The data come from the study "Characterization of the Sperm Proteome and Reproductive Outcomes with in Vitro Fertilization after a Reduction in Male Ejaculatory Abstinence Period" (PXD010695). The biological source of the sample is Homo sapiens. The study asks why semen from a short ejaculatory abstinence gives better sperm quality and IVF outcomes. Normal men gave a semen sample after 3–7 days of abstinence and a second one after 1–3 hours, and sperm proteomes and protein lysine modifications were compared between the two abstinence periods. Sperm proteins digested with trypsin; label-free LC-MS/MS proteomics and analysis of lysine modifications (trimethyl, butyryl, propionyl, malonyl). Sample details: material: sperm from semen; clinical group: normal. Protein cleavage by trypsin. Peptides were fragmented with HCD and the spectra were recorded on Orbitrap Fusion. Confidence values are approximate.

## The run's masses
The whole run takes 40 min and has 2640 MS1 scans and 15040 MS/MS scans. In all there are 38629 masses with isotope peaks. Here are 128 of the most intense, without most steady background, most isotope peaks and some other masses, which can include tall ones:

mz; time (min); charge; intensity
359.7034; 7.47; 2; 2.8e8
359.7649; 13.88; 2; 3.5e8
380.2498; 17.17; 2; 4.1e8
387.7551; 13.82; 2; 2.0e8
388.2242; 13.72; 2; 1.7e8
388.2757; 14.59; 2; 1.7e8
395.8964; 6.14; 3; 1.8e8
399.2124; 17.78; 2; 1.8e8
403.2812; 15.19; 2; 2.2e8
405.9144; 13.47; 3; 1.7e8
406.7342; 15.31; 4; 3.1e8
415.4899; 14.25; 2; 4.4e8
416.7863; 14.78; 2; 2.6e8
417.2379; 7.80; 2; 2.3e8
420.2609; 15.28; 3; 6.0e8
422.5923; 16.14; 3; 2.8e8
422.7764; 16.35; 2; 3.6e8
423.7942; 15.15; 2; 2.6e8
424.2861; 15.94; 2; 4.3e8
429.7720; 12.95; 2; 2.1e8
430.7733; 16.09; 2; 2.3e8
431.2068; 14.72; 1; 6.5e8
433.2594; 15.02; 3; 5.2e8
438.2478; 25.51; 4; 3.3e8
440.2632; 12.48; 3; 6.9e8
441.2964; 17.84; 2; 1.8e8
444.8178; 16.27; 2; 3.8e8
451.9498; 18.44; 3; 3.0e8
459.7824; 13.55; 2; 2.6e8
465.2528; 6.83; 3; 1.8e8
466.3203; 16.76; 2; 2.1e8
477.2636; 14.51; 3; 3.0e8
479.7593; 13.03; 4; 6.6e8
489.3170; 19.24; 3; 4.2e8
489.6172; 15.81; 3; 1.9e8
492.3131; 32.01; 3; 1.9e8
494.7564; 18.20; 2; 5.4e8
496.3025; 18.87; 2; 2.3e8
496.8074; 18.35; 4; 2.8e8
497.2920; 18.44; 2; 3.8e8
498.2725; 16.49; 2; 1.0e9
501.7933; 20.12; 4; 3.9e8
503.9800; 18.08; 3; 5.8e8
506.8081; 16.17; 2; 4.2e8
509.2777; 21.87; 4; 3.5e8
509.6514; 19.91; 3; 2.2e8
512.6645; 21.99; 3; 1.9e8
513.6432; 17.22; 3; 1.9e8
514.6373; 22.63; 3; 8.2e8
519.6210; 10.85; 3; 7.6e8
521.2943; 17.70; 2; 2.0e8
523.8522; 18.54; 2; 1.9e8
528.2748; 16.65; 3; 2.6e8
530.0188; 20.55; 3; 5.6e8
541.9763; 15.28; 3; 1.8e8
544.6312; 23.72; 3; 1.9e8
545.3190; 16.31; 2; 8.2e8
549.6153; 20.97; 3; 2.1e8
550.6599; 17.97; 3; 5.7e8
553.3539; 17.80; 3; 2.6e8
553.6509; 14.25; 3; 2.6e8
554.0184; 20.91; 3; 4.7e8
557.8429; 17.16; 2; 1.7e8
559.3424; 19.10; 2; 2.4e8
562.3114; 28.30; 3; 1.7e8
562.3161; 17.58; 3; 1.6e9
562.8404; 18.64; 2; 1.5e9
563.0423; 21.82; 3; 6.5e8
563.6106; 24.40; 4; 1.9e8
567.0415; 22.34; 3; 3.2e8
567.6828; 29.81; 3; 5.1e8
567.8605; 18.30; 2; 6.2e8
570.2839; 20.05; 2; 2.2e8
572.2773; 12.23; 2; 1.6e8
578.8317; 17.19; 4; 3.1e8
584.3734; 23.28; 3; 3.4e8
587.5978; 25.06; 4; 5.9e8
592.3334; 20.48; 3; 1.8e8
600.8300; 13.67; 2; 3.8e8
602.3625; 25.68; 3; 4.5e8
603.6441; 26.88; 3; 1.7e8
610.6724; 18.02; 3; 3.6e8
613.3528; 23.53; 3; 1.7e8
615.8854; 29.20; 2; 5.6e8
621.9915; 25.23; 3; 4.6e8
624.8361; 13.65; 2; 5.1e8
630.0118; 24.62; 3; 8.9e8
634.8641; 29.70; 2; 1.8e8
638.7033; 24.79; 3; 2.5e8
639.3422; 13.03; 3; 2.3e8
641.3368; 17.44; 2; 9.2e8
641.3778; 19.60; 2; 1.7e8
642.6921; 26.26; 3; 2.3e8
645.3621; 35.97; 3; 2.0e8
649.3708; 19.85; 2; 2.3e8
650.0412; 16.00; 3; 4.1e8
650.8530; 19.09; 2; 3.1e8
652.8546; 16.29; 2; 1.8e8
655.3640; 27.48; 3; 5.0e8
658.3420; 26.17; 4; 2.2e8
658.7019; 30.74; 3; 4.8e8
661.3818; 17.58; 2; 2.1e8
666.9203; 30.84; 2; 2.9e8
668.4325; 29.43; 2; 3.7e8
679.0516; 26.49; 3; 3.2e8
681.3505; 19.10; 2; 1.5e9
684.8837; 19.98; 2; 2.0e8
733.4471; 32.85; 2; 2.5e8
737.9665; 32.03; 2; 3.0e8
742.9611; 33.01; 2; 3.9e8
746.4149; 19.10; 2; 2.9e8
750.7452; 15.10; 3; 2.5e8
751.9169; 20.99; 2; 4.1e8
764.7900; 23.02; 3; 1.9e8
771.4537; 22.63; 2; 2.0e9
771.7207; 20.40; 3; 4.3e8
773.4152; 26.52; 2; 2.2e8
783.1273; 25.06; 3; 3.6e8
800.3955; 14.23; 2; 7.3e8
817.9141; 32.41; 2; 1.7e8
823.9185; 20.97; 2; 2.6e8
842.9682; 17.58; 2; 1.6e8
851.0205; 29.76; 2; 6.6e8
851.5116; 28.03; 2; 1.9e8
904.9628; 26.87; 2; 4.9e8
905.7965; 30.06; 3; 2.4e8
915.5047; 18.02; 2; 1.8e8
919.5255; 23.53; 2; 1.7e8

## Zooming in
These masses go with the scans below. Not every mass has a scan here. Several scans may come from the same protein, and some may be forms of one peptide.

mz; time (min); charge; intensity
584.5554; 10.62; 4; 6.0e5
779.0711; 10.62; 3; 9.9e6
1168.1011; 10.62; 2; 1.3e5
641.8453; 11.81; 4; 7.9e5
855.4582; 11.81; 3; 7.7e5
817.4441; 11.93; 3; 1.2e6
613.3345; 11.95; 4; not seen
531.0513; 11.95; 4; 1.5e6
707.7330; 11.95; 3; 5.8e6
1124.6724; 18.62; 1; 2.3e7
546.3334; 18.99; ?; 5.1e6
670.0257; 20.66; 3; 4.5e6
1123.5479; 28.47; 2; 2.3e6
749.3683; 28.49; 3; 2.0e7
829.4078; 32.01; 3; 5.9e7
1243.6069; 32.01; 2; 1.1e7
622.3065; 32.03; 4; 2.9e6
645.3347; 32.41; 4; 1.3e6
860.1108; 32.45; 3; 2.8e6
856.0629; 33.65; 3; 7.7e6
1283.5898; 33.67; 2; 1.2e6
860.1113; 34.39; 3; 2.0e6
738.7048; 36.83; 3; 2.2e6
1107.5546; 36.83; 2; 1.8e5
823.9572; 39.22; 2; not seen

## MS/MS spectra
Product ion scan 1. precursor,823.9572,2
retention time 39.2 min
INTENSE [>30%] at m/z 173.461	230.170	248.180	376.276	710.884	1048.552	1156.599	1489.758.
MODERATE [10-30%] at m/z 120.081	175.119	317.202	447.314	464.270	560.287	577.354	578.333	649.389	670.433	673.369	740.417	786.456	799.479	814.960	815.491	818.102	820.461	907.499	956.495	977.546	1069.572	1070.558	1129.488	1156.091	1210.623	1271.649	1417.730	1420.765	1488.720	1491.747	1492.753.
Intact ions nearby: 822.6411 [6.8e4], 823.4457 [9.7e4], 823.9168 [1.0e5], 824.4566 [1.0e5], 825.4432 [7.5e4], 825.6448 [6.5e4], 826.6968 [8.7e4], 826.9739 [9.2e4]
Top candidate: (tmt)-SFLYSELSN(deam)K(tmt) (firm, 99%)
Peak identities:
376.276 y1+
578.333 y3+
820.461 y5+
907.499 y6+
1070.558 y7+
317.202 b1+
464.270 b2+
577.354 b3+
740.417 b4+
956.495 b6+
1069.572 b7+
1156.599 b8+
1271.649 b9+
814.960 precursor-H2O++
120.081 F immonium
230.170 whole tag

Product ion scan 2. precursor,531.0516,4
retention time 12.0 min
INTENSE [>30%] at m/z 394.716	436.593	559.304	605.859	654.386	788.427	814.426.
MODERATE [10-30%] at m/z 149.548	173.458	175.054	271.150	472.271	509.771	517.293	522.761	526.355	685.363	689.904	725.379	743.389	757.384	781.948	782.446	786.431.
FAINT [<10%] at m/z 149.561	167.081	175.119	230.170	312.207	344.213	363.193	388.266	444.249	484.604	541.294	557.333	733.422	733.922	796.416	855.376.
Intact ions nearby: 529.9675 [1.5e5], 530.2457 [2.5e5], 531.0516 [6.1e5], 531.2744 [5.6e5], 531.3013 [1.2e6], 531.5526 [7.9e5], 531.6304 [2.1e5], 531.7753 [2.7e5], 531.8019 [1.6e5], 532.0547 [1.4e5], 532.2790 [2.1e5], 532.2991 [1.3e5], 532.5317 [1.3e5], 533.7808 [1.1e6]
Top candidate: (tmt)-NQSPSAPPAK(tmt)PPSTQR (firm, 99%)
Peak identities:
175.119 y1+
685.363 y6+
557.333 y8++
605.859 y9++
654.386 y10++
436.593 y10+++
689.904 y11++
733.422 y12++
781.948 y13++
344.213 b1+
472.271 b2+
559.304 b3+
743.389 b5+
814.426 b6+
541.294 b3-H2O+
725.379 b5-H2O+
796.416 b6-H2O+
786.431 a6+
526.355 int. PAK(tmt)
230.170 whole tag
733.922 y12++ 13C
782.446 y13++ 13C

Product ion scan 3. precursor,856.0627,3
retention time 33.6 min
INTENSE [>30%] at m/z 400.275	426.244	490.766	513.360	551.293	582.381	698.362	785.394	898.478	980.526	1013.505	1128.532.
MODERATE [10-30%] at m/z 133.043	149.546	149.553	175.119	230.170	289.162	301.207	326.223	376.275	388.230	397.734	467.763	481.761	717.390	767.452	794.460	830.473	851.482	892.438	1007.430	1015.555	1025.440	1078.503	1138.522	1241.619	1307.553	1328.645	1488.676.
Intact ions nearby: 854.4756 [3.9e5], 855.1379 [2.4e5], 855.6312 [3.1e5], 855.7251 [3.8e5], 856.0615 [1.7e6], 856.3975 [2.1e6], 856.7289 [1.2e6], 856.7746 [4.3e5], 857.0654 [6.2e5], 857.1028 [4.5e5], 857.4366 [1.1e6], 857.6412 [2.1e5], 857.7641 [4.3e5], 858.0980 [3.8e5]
Top candidate: (tmt)-AVIS(ph)PDGEC(cam)SIDDLSFYVNR (firm, 99%)
Peak identities:
175.119 y1+
289.162 y2+
388.230 y3+
551.293 y4+
698.362 y5+
785.394 y6+
898.478 y7+
1013.505 y8+
1128.532 y9+
1241.619 y10+
1328.645 y11+
1488.676 y12+
301.207 b1+
400.275 b2+
513.360 b3+
892.438 b6+
1078.503 b8+
582.381 b4-H3PO4+
794.460 b6-H3PO4+
851.482 b7-H3PO4+
980.526 b8-H3PO4+
1307.553 b10-H2O+
133.043 C(cam) immonium
230.170 whole tag

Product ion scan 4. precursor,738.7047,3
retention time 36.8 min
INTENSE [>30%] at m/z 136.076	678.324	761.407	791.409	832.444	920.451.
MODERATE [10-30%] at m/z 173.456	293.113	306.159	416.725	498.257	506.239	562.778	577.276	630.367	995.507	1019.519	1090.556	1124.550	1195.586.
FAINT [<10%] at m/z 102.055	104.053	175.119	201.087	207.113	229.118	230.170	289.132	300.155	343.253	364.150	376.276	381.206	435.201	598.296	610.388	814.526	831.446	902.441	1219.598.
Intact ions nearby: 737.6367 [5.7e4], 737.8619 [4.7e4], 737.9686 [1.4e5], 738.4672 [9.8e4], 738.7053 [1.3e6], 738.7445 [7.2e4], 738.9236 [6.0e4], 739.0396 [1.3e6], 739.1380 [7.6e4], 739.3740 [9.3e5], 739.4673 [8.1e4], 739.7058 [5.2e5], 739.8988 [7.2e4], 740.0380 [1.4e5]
Top candidate: (tmt)-IASEMAYEAVELTAAEMR (firm, 99%)
Peak identities:
175.119 y1+
306.159 y2+
435.201 y3+
506.239 y4+
577.276 y5+
678.324 y6+
791.409 y7+
920.451 y8+
1019.519 y9+
1090.556 y10+
1219.598 y11+
343.253 b1+
630.367 b4+
761.407 b5+
832.444 b6+
995.507 b7+
1124.550 b8+
1195.586 b9+
289.132 y2-NH3+
902.441 y8-H2O+
201.087 int. EA
229.118 int. VE
293.113 int. YE
300.155 int. EAV
364.150 int. AYE
102.055 E immonium
104.053 M immonium
136.076 Y immonium
230.170 whole tag

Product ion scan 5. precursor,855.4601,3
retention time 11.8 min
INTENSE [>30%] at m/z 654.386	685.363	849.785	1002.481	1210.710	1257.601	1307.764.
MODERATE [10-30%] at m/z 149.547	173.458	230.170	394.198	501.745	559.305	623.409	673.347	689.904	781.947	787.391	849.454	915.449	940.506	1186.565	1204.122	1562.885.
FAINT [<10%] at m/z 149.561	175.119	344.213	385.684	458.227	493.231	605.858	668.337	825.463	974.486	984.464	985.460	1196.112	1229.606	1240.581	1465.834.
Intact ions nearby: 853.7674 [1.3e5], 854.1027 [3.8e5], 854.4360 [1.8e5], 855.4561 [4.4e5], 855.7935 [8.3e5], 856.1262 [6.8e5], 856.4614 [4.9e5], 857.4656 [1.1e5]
Compared with scan 2, the neutral mass is about 443.18 Da heavier. The peaks in common include scan 2's b1+, y1+, y6+, y9++, y10++, y11++ and y13++. Moved by the same mass: scan 2's b2+ to 915.449 (b6+ here), b3+ to 1002.481 (b7+ here), b5+ to 1186.565 (b9+ here), b6+ to 1257.601 (b10+ here).
Top candidate: (tmt)-NTNNNQSPSAPPAK(tmt)PPSTQR (firm, 99%)
Peak identities:
175.119 y1+
685.363 y6+
1210.710 y9+
605.858 y9++
1307.764 y10+
654.386 y10++
689.904 y11++
1465.834 y12+
1562.885 y13+
781.947 y13++
825.463 y14++
344.213 b1+
559.305 b3+
673.347 b4+
787.391 b5+
915.449 b6+
1002.481 b7+
1186.565 b9+
1257.601 b10+
940.506 b14++
668.337 y6-NH3+
984.464 b7-H2O+
985.460 b7-NH3+
1240.581 b10-NH3+
974.486 a7+
1229.606 a10+
849.454 precursor-H2O+++
849.785 precursor-NH3+++
623.409 int. PPAK(tmt)
230.170 whole tag

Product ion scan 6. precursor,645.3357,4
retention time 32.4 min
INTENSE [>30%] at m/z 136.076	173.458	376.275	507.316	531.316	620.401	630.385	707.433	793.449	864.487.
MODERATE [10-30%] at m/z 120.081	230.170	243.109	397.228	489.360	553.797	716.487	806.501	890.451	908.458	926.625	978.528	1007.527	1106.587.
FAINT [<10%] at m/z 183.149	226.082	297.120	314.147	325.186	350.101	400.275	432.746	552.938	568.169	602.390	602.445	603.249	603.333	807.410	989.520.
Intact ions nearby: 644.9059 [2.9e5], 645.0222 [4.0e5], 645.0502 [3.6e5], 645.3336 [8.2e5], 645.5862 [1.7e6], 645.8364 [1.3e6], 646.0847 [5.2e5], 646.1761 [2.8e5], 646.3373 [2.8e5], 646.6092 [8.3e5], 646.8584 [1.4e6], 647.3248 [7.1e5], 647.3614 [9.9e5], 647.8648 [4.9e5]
Top candidate: (tmt)-GLMVYANQVASDM(ox)M(ox)VSLMK(tmt) (firm, 99%)
Peak identities:
376.275 y1+
507.316 y2+
620.401 y3+
707.433 y4+
806.501 y5+
400.275 b2+
531.316 b3+
630.385 b4+
793.449 b5+
864.487 b6+
978.528 b7+
1106.587 b8+
602.390 y3-H2O+
243.109 int. NQ
314.147 int. ANQ
350.101 int. SDM(ox)
136.076 Y immonium
230.170 whole tag

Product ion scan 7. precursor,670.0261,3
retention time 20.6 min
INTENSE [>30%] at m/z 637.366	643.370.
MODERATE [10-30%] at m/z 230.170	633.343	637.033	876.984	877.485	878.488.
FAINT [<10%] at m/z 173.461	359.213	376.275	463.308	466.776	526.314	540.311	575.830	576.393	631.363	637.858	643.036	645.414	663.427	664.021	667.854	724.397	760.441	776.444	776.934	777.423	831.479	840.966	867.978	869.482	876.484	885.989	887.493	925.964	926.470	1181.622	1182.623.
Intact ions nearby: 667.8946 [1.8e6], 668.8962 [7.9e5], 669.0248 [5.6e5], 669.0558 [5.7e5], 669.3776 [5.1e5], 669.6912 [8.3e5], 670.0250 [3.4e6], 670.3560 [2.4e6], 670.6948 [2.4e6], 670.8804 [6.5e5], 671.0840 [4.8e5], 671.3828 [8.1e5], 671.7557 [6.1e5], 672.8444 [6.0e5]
Top candidate: unassigned

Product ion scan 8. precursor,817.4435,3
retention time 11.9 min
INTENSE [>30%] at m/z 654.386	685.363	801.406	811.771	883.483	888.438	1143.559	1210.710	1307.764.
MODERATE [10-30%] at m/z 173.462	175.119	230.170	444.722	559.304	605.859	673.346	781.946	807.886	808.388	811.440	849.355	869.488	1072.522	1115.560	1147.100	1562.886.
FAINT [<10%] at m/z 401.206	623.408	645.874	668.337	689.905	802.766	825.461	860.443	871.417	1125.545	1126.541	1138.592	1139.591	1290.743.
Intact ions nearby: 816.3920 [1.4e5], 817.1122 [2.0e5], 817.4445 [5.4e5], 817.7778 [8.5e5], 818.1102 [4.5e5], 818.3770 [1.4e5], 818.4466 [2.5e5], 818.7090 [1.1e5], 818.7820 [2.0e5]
Relative to scan 5, the neutral mass is about 114.05 Da lighter. The peaks in common include scan 5's y9+, y9++, y10+, y10++, y11++, y13+, y13++ and y14++. Moved by the same mass: scan 5's b4+ to 559.304 (b3+ here), b5+ to 673.346 (b4+ here), b6+ to 801.406 (b5+ here), b7+ to 888.438 (b6+ here), b9+ to 1072.522 (b8+ here).
Top candidate: (tmt)-TNNNQSPSAPPAK(tmt)PPSTQR (firm, 99%)
Peak identities:
175.119 y1+
685.363 y6+
1210.710 y9+
605.859 y9++
1307.764 y10+
654.386 y10++
689.905 y11++
1562.886 y13+
781.946 y13++
825.461 y14++
559.304 b3+
673.346 b4+
801.406 b5+
888.438 b6+
1072.522 b8+
1143.559 b9+
883.483 b13++
668.337 y6-NH3+
1290.743 y10-NH3+
645.874 y10-NH3++
871.417 b6-NH3+
1125.545 b9-H2O+
1126.541 b9-NH3+
860.443 a6+
1115.560 a9+
811.440 precursor-H2O+++
811.771 precursor-NH3+++
623.408 int. PPAK(tmt)
230.170 whole tag

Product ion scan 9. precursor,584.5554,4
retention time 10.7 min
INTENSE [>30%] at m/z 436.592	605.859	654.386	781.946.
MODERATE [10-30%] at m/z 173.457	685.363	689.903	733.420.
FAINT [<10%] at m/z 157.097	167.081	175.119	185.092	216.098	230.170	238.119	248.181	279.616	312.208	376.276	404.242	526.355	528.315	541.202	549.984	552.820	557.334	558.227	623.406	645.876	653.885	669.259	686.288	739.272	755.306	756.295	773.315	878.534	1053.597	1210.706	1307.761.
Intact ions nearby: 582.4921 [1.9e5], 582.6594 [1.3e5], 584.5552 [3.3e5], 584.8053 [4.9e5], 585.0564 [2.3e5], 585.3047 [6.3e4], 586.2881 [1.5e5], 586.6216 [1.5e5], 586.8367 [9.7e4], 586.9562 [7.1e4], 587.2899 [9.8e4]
Compared with scan 5, this peptide measures about 229.17 Da lighter. The peaks in common include scan 5's y1+, y6+, y9+, y9++, y10+, y10++, y11++ and y13++. Shifted by that mass: scan 5's b5+ to 558.227, b6+ to 686.288, b7+ to 773.315.
Top candidate: NTNNNQSPSAPPAK(tmt)PPSTQR (firm, 99%)
Peak identities:
175.119 y1+
685.363 y6+
557.334 y8++
1210.706 y9+
605.859 y9++
404.242 y9+++
1307.761 y10+
654.386 y10++
436.592 y10+++
689.903 y11++
733.420 y12++
781.946 y13++
216.098 b2+
558.227 b5+
686.288 b6+
773.315 b7+
645.876 y10-NH3++
541.202 b5-NH3+
669.259 b6-NH3+
755.306 b7-H2O+
756.295 b7-NH3+
157.097 int. SP-CO
167.081 int. SP-H2O
185.092 int. SP
526.355 int. PAK(tmt)
623.406 int. PPAK(tmt)
230.170 whole tag

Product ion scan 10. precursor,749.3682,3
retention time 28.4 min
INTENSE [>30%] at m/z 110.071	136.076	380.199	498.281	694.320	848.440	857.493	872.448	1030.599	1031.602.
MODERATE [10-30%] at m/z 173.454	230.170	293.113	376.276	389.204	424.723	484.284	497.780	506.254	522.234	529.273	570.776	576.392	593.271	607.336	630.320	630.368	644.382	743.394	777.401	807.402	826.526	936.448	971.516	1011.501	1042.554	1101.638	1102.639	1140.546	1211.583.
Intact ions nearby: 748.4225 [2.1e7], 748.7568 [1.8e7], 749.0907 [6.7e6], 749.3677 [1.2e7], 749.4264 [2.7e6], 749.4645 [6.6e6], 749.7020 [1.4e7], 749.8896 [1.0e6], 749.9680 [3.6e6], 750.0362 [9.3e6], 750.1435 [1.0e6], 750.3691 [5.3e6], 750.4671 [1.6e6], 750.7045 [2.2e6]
Top candidate: (tmt)-IASEM(ox)AYEAVELTAAEM(ox)R (firm, 99%)
Peak identities:
522.234 y4+
593.271 y5+
694.320 y6+
807.402 y7+
936.448 y8+
630.368 b4+
777.401 b5+
848.440 b6+
1011.501 b7+
1140.546 b8+
1211.583 b9+
529.273 y5-CH4SO+
630.320 y6-CH4SO+
872.448 y8-CH4SO+
971.516 y9-CH4SO+
1042.554 y10-CH4SO+
136.076 Y immonium
230.170 whole tag
Likely also present: (tmt)-VSLDVNHFAPDELTVK(tmt) (3+, m/z 748.09): y1+ 376.276, y3+ 576.392, b4+ 644.382, b6+ 857.493, y7+ 1030.599, y8+ 1101.638

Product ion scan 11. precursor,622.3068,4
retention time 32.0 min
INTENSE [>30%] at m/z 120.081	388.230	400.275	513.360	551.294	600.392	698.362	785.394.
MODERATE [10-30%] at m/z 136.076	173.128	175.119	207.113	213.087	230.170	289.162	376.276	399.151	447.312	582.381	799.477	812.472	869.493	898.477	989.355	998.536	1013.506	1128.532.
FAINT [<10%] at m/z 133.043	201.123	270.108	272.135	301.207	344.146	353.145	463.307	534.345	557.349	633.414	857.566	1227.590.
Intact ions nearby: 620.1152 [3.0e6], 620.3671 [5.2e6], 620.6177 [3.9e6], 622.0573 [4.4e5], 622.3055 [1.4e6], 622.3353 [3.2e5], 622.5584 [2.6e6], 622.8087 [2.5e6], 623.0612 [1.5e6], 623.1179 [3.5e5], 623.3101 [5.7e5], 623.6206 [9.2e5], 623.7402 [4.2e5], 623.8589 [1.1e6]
Compared with scan 3, this peptide measures about 79.97 Da lighter. Shared peaks include scan 3's y2+, y3+, y4+, y5+, y6+, y7+, y8+ and y9+. Shifted by that mass: scan 3's b6+ to 812.472, b8+ to 998.536.
Top candidate: (tmt)-AVISPDGEC(cam)SIDDLSFYVNR (firm, 99%)
Peak identities:
175.119 y1+
289.162 y2+
388.230 y3+
551.294 y4+
698.362 y5+
785.394 y6+
898.477 y7+
1013.506 y8+
1128.532 y9+
301.207 b1+
400.275 b2+
513.360 b3+
600.392 b4+
812.472 b6+
869.493 b7+
998.536 b8+
272.135 y2-NH3+
582.381 b4-H2O+
1227.590 b10-H2O+
173.128 int. IS-CO
201.123 int. IS
213.087 int. PD
270.108 int. PDG
344.146 int. IDD
399.151 int. PDGE
120.081 F immonium
133.043 C(cam) immonium
136.076 Y immonium
230.170 whole tag

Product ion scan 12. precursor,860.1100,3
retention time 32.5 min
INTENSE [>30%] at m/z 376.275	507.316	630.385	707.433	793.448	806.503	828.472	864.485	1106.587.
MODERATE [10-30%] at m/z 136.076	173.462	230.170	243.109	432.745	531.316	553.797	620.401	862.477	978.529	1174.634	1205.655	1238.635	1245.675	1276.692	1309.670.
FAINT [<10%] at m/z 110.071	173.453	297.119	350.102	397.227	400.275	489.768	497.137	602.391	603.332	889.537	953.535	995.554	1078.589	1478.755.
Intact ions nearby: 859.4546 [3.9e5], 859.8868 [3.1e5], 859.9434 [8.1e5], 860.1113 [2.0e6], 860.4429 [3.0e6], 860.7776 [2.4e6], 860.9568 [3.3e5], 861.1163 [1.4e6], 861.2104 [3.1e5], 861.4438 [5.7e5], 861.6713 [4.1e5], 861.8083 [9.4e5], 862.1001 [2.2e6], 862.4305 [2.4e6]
The same neutral mass as scan 6, at another charge and at about the same time. Recurring here: scan 6's b6+, b7+, b8+, y1+, y2+, y3+, y4+ and y5+.
Top candidate: (tmt)-GLMVYANQVASDM(ox)M(ox)VSLMK(tmt) (firm, 99%)
Peak identities:
376.275 y1+
507.316 y2+
620.401 y3+
707.433 y4+
806.503 y5+
953.535 y6+
400.275 b2+
531.316 b3+
630.385 b4+
793.448 b5+
864.485 b6+
978.529 b7+
1106.587 b8+
1205.655 b9+
1276.692 b10+
1478.755 b12+
602.391 y3-H2O+
889.537 y6-CH4SO+
1238.635 y9-CH4SO+
1309.670 y10-CH4SO+
1078.589 a8+
243.109 int. NQ
350.102 int. SDM(ox)
497.137 int. SDM(ox)M(ox)
136.076 Y immonium
230.170 whole tag

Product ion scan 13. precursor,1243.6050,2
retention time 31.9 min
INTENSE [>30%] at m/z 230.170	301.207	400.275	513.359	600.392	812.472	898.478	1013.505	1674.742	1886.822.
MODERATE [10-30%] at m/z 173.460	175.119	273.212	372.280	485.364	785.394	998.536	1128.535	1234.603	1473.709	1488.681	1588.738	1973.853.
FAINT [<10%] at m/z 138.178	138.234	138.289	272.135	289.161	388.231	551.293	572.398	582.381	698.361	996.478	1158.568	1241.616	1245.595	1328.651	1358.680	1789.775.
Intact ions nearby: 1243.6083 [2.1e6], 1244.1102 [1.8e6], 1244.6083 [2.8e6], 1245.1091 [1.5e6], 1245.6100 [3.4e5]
The same neutral mass as scan 11, in a different charge state and at about the same time. Recurring here: scan 11's y2+, y3+, y4+, y5+, y6+, y7+, y8+ and y9+.
Top candidate: (tmt)-AVISPDGEC(cam)SIDDLSFYVNR (firm, 99%)
Peak identities:
175.119 y1+
289.161 y2+
388.231 y3+
551.293 y4+
698.361 y5+
785.394 y6+
898.478 y7+
1013.505 y8+
1128.535 y9+
1241.616 y10+
1328.651 y11+
1488.681 y12+
1674.742 y14+
1789.775 y15+
1886.822 y16+
1973.853 y17+
301.207 b1+
400.275 b2+
513.359 b3+
600.392 b4+
812.472 b6+
998.536 b8+
1158.568 b9+
1245.595 b10+
1358.680 b11+
1473.709 b12+
1588.738 b13+
272.135 y2-NH3+
996.478 y8-NH3+
582.381 b4-H2O+
273.212 a1+
372.280 a2+
485.364 a3+
572.398 a4+
1234.603 precursor-H2O++
230.170 whole tag

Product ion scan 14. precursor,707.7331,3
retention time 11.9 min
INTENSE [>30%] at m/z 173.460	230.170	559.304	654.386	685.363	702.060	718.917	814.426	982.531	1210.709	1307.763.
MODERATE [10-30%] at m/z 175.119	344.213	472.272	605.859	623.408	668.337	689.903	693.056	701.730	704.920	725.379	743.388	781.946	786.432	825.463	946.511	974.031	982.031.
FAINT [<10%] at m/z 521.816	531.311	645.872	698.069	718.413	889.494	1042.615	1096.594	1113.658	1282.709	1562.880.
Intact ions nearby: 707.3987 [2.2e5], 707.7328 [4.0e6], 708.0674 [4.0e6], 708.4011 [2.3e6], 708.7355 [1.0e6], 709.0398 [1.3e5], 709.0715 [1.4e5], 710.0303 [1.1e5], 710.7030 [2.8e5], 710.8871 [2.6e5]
Same neutral mass as scan 2, at another charge and at about the same time. Recurring here: that scan's b5+, b6+, y1+, y6+, y9++, y10++, y11++ and y13++.
Top candidate: (tmt)-NQSPSAPPAK(tmt)PPSTQR (firm, 99%)
Peak identities:
175.119 y1+
685.363 y6+
1042.615 y7+
521.816 y7++
1113.658 y8+
1210.709 y9+
605.859 y9++
1307.763 y10+
654.386 y10++
689.903 y11++
1562.880 y13+
781.946 y13++
825.463 y14++
889.494 y15++
344.213 b1+
472.272 b2+
559.304 b3+
743.388 b5+
814.426 b6+
718.917 b10++
974.031 b15++
668.337 y6-NH3+
645.872 y10-NH3++
725.379 b5-H2O+
531.311 a3+
786.432 a6+
701.730 precursor-H2O+++
702.060 precursor-NH3+++
623.408 int. PPAK(tmt)
230.170 whole tag

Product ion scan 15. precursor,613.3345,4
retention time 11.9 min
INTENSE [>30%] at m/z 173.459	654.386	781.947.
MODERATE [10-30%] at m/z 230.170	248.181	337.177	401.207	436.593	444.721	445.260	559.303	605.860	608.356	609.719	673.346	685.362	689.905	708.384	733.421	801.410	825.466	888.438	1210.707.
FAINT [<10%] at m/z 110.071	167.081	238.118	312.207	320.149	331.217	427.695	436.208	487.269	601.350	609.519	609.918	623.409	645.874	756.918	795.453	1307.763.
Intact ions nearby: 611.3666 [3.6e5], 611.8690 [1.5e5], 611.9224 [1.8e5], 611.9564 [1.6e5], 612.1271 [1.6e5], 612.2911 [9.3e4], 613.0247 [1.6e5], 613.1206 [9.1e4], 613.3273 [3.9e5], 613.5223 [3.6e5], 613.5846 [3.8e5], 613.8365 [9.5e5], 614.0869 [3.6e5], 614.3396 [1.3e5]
The same neutral mass as scan 8, at another charge and at about the same time. Recurring here: scan 8's y6+, y9+, y9++, y10+, y10++, y11++, y13++ and y14++.
Top candidate: (tmt)-TNNNQSPSAPPAK(tmt)PPSTQR (firm, 99%)
Peak identities:
685.362 y6+
1210.707 y9+
605.860 y9++
1307.763 y10+
654.386 y10++
436.593 y10+++
689.905 y11++
733.421 y12++
781.947 y13++
825.466 y14++
331.217 b1+
445.260 b2+
559.303 b3+
673.346 b4+
801.410 b5+
888.438 b6+
645.874 y10-NH3++
623.409 int. PPAK(tmt)
230.170 whole tag

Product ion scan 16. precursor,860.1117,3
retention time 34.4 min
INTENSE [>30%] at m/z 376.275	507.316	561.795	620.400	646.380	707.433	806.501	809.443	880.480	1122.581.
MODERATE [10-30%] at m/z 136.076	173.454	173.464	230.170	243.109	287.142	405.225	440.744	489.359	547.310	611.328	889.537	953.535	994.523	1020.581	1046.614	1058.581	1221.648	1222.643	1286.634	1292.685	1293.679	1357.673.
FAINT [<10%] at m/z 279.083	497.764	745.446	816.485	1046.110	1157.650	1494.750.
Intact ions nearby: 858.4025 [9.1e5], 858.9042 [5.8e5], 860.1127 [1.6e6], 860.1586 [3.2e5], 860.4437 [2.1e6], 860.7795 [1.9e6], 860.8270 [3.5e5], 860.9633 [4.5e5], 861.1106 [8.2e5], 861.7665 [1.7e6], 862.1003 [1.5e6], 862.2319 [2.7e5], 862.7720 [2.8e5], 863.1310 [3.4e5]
Same neutral mass as scan 6, in a different charge state, but 2 min later. A modification may sit on another residue here, which would move the fragments between the two sites. The peaks in common include scan 6's y1+, y2+, y3+, y4+ and y5+.
Top candidate: (tmt)-GLM(ox)VYANQVASDMM(ox)VSLMK(tmt) (good, 90%) or (tmt)-GLM(ox)VYANQVASDM(ox)MVSLMK(tmt) (speculative, 5%)
These differ only in where the modification sits.
Peak identities (best match):
376.275 y1+
507.316 y2+
620.400 y3+
707.433 y4+
806.501 y5+
953.535 y6+
1286.634 y9+
1357.673 y10+
547.310 b3+
646.380 b4+
809.443 b5+
880.480 b6+
994.523 b7+
1122.581 b8+
1221.648 b9+
1292.685 b10+
1494.750 b12+
889.537 y6-CH4SO+
1020.581 y7-CH4SO+
1222.643 y9-CH4SO+
1293.679 y10-CH4SO+
745.446 b5-CH4SO+
816.485 b6-CH4SO+
1058.581 b8-CH4SO+
1157.650 b9-CH4SO+
243.109 int. NQ
279.083 int. MM(ox)
136.076 Y immonium
230.170 whole tag

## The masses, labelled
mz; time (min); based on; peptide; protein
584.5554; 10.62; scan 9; NTNNNQSPSAPPAK(tmt)PPSTQR; AKAP4
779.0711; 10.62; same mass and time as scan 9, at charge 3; NTNNNQSPSAPPAK(tmt)PPSTQR; AKAP4
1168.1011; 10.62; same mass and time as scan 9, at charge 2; NTNNNQSPSAPPAK(tmt)PPSTQR; AKAP4
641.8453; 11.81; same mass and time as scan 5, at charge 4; (tmt)-NTNNNQSPSAPPAK(tmt)PPSTQR; AKAP4
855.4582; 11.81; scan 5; (tmt)-NTNNNQSPSAPPAK(tmt)PPSTQR; AKAP4
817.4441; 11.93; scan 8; (tmt)-TNNNQSPSAPPAK(tmt)PPSTQR; AKAP4
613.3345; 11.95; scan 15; (tmt)-TNNNQSPSAPPAK(tmt)PPSTQR; AKAP4
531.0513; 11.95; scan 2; (tmt)-NQSPSAPPAK(tmt)PPSTQR; AKAP4
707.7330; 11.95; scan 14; (tmt)-NQSPSAPPAK(tmt)PPSTQR; AKAP4
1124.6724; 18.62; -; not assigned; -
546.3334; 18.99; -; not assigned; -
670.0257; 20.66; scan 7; not assigned; -
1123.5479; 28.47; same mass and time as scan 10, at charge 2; (tmt)-IASEM(ox)AYEAVELTAAEM(ox)R; AKAP4
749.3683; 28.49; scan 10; (tmt)-IASEM(ox)AYEAVELTAAEM(ox)R; AKAP4
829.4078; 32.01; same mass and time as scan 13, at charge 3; (tmt)-AVISPDGEC(cam)SIDDLSFYVNR; AKAP4
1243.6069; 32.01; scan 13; (tmt)-AVISPDGEC(cam)SIDDLSFYVNR; AKAP4
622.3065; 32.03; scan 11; (tmt)-AVISPDGEC(cam)SIDDLSFYVNR; AKAP4
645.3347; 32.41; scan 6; (tmt)-GLMVYANQVASDM(ox)M(ox)VSLMK(tmt); AKAP4
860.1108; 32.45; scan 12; (tmt)-GLMVYANQVASDM(ox)M(ox)VSLMK(tmt); AKAP4
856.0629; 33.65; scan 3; (tmt)-AVIS(ph)PDGEC(cam)SIDDLSFYVNR; AKAP4
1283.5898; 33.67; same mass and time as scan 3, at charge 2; (tmt)-AVIS(ph)PDGEC(cam)SIDDLSFYVNR; AKAP4
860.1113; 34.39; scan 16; (tmt)-GLM(ox)VYANQVASDMM(ox)VSLMK(tmt) (site uncertain); AKAP4
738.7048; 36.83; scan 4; (tmt)-IASEMAYEAVELTAAEMR; AKAP4
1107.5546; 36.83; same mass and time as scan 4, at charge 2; (tmt)-IASEMAYEAVELTAAEMR; AKAP4
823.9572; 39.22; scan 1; (tmt)-SFLYSELSN(deam)K(tmt); AKAP4

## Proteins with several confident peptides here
- Scans 1, 2, 3, 4, 5, 6, 8, 9, 10, 11, 12, 13, 14, 15 and 16: 7 peptides of A-kinase anchor protein 4 (AKAP4, Q5JQC9). These scans cover residues 184-223, 270-287, 300-309 and 332-350 of its 854 residues.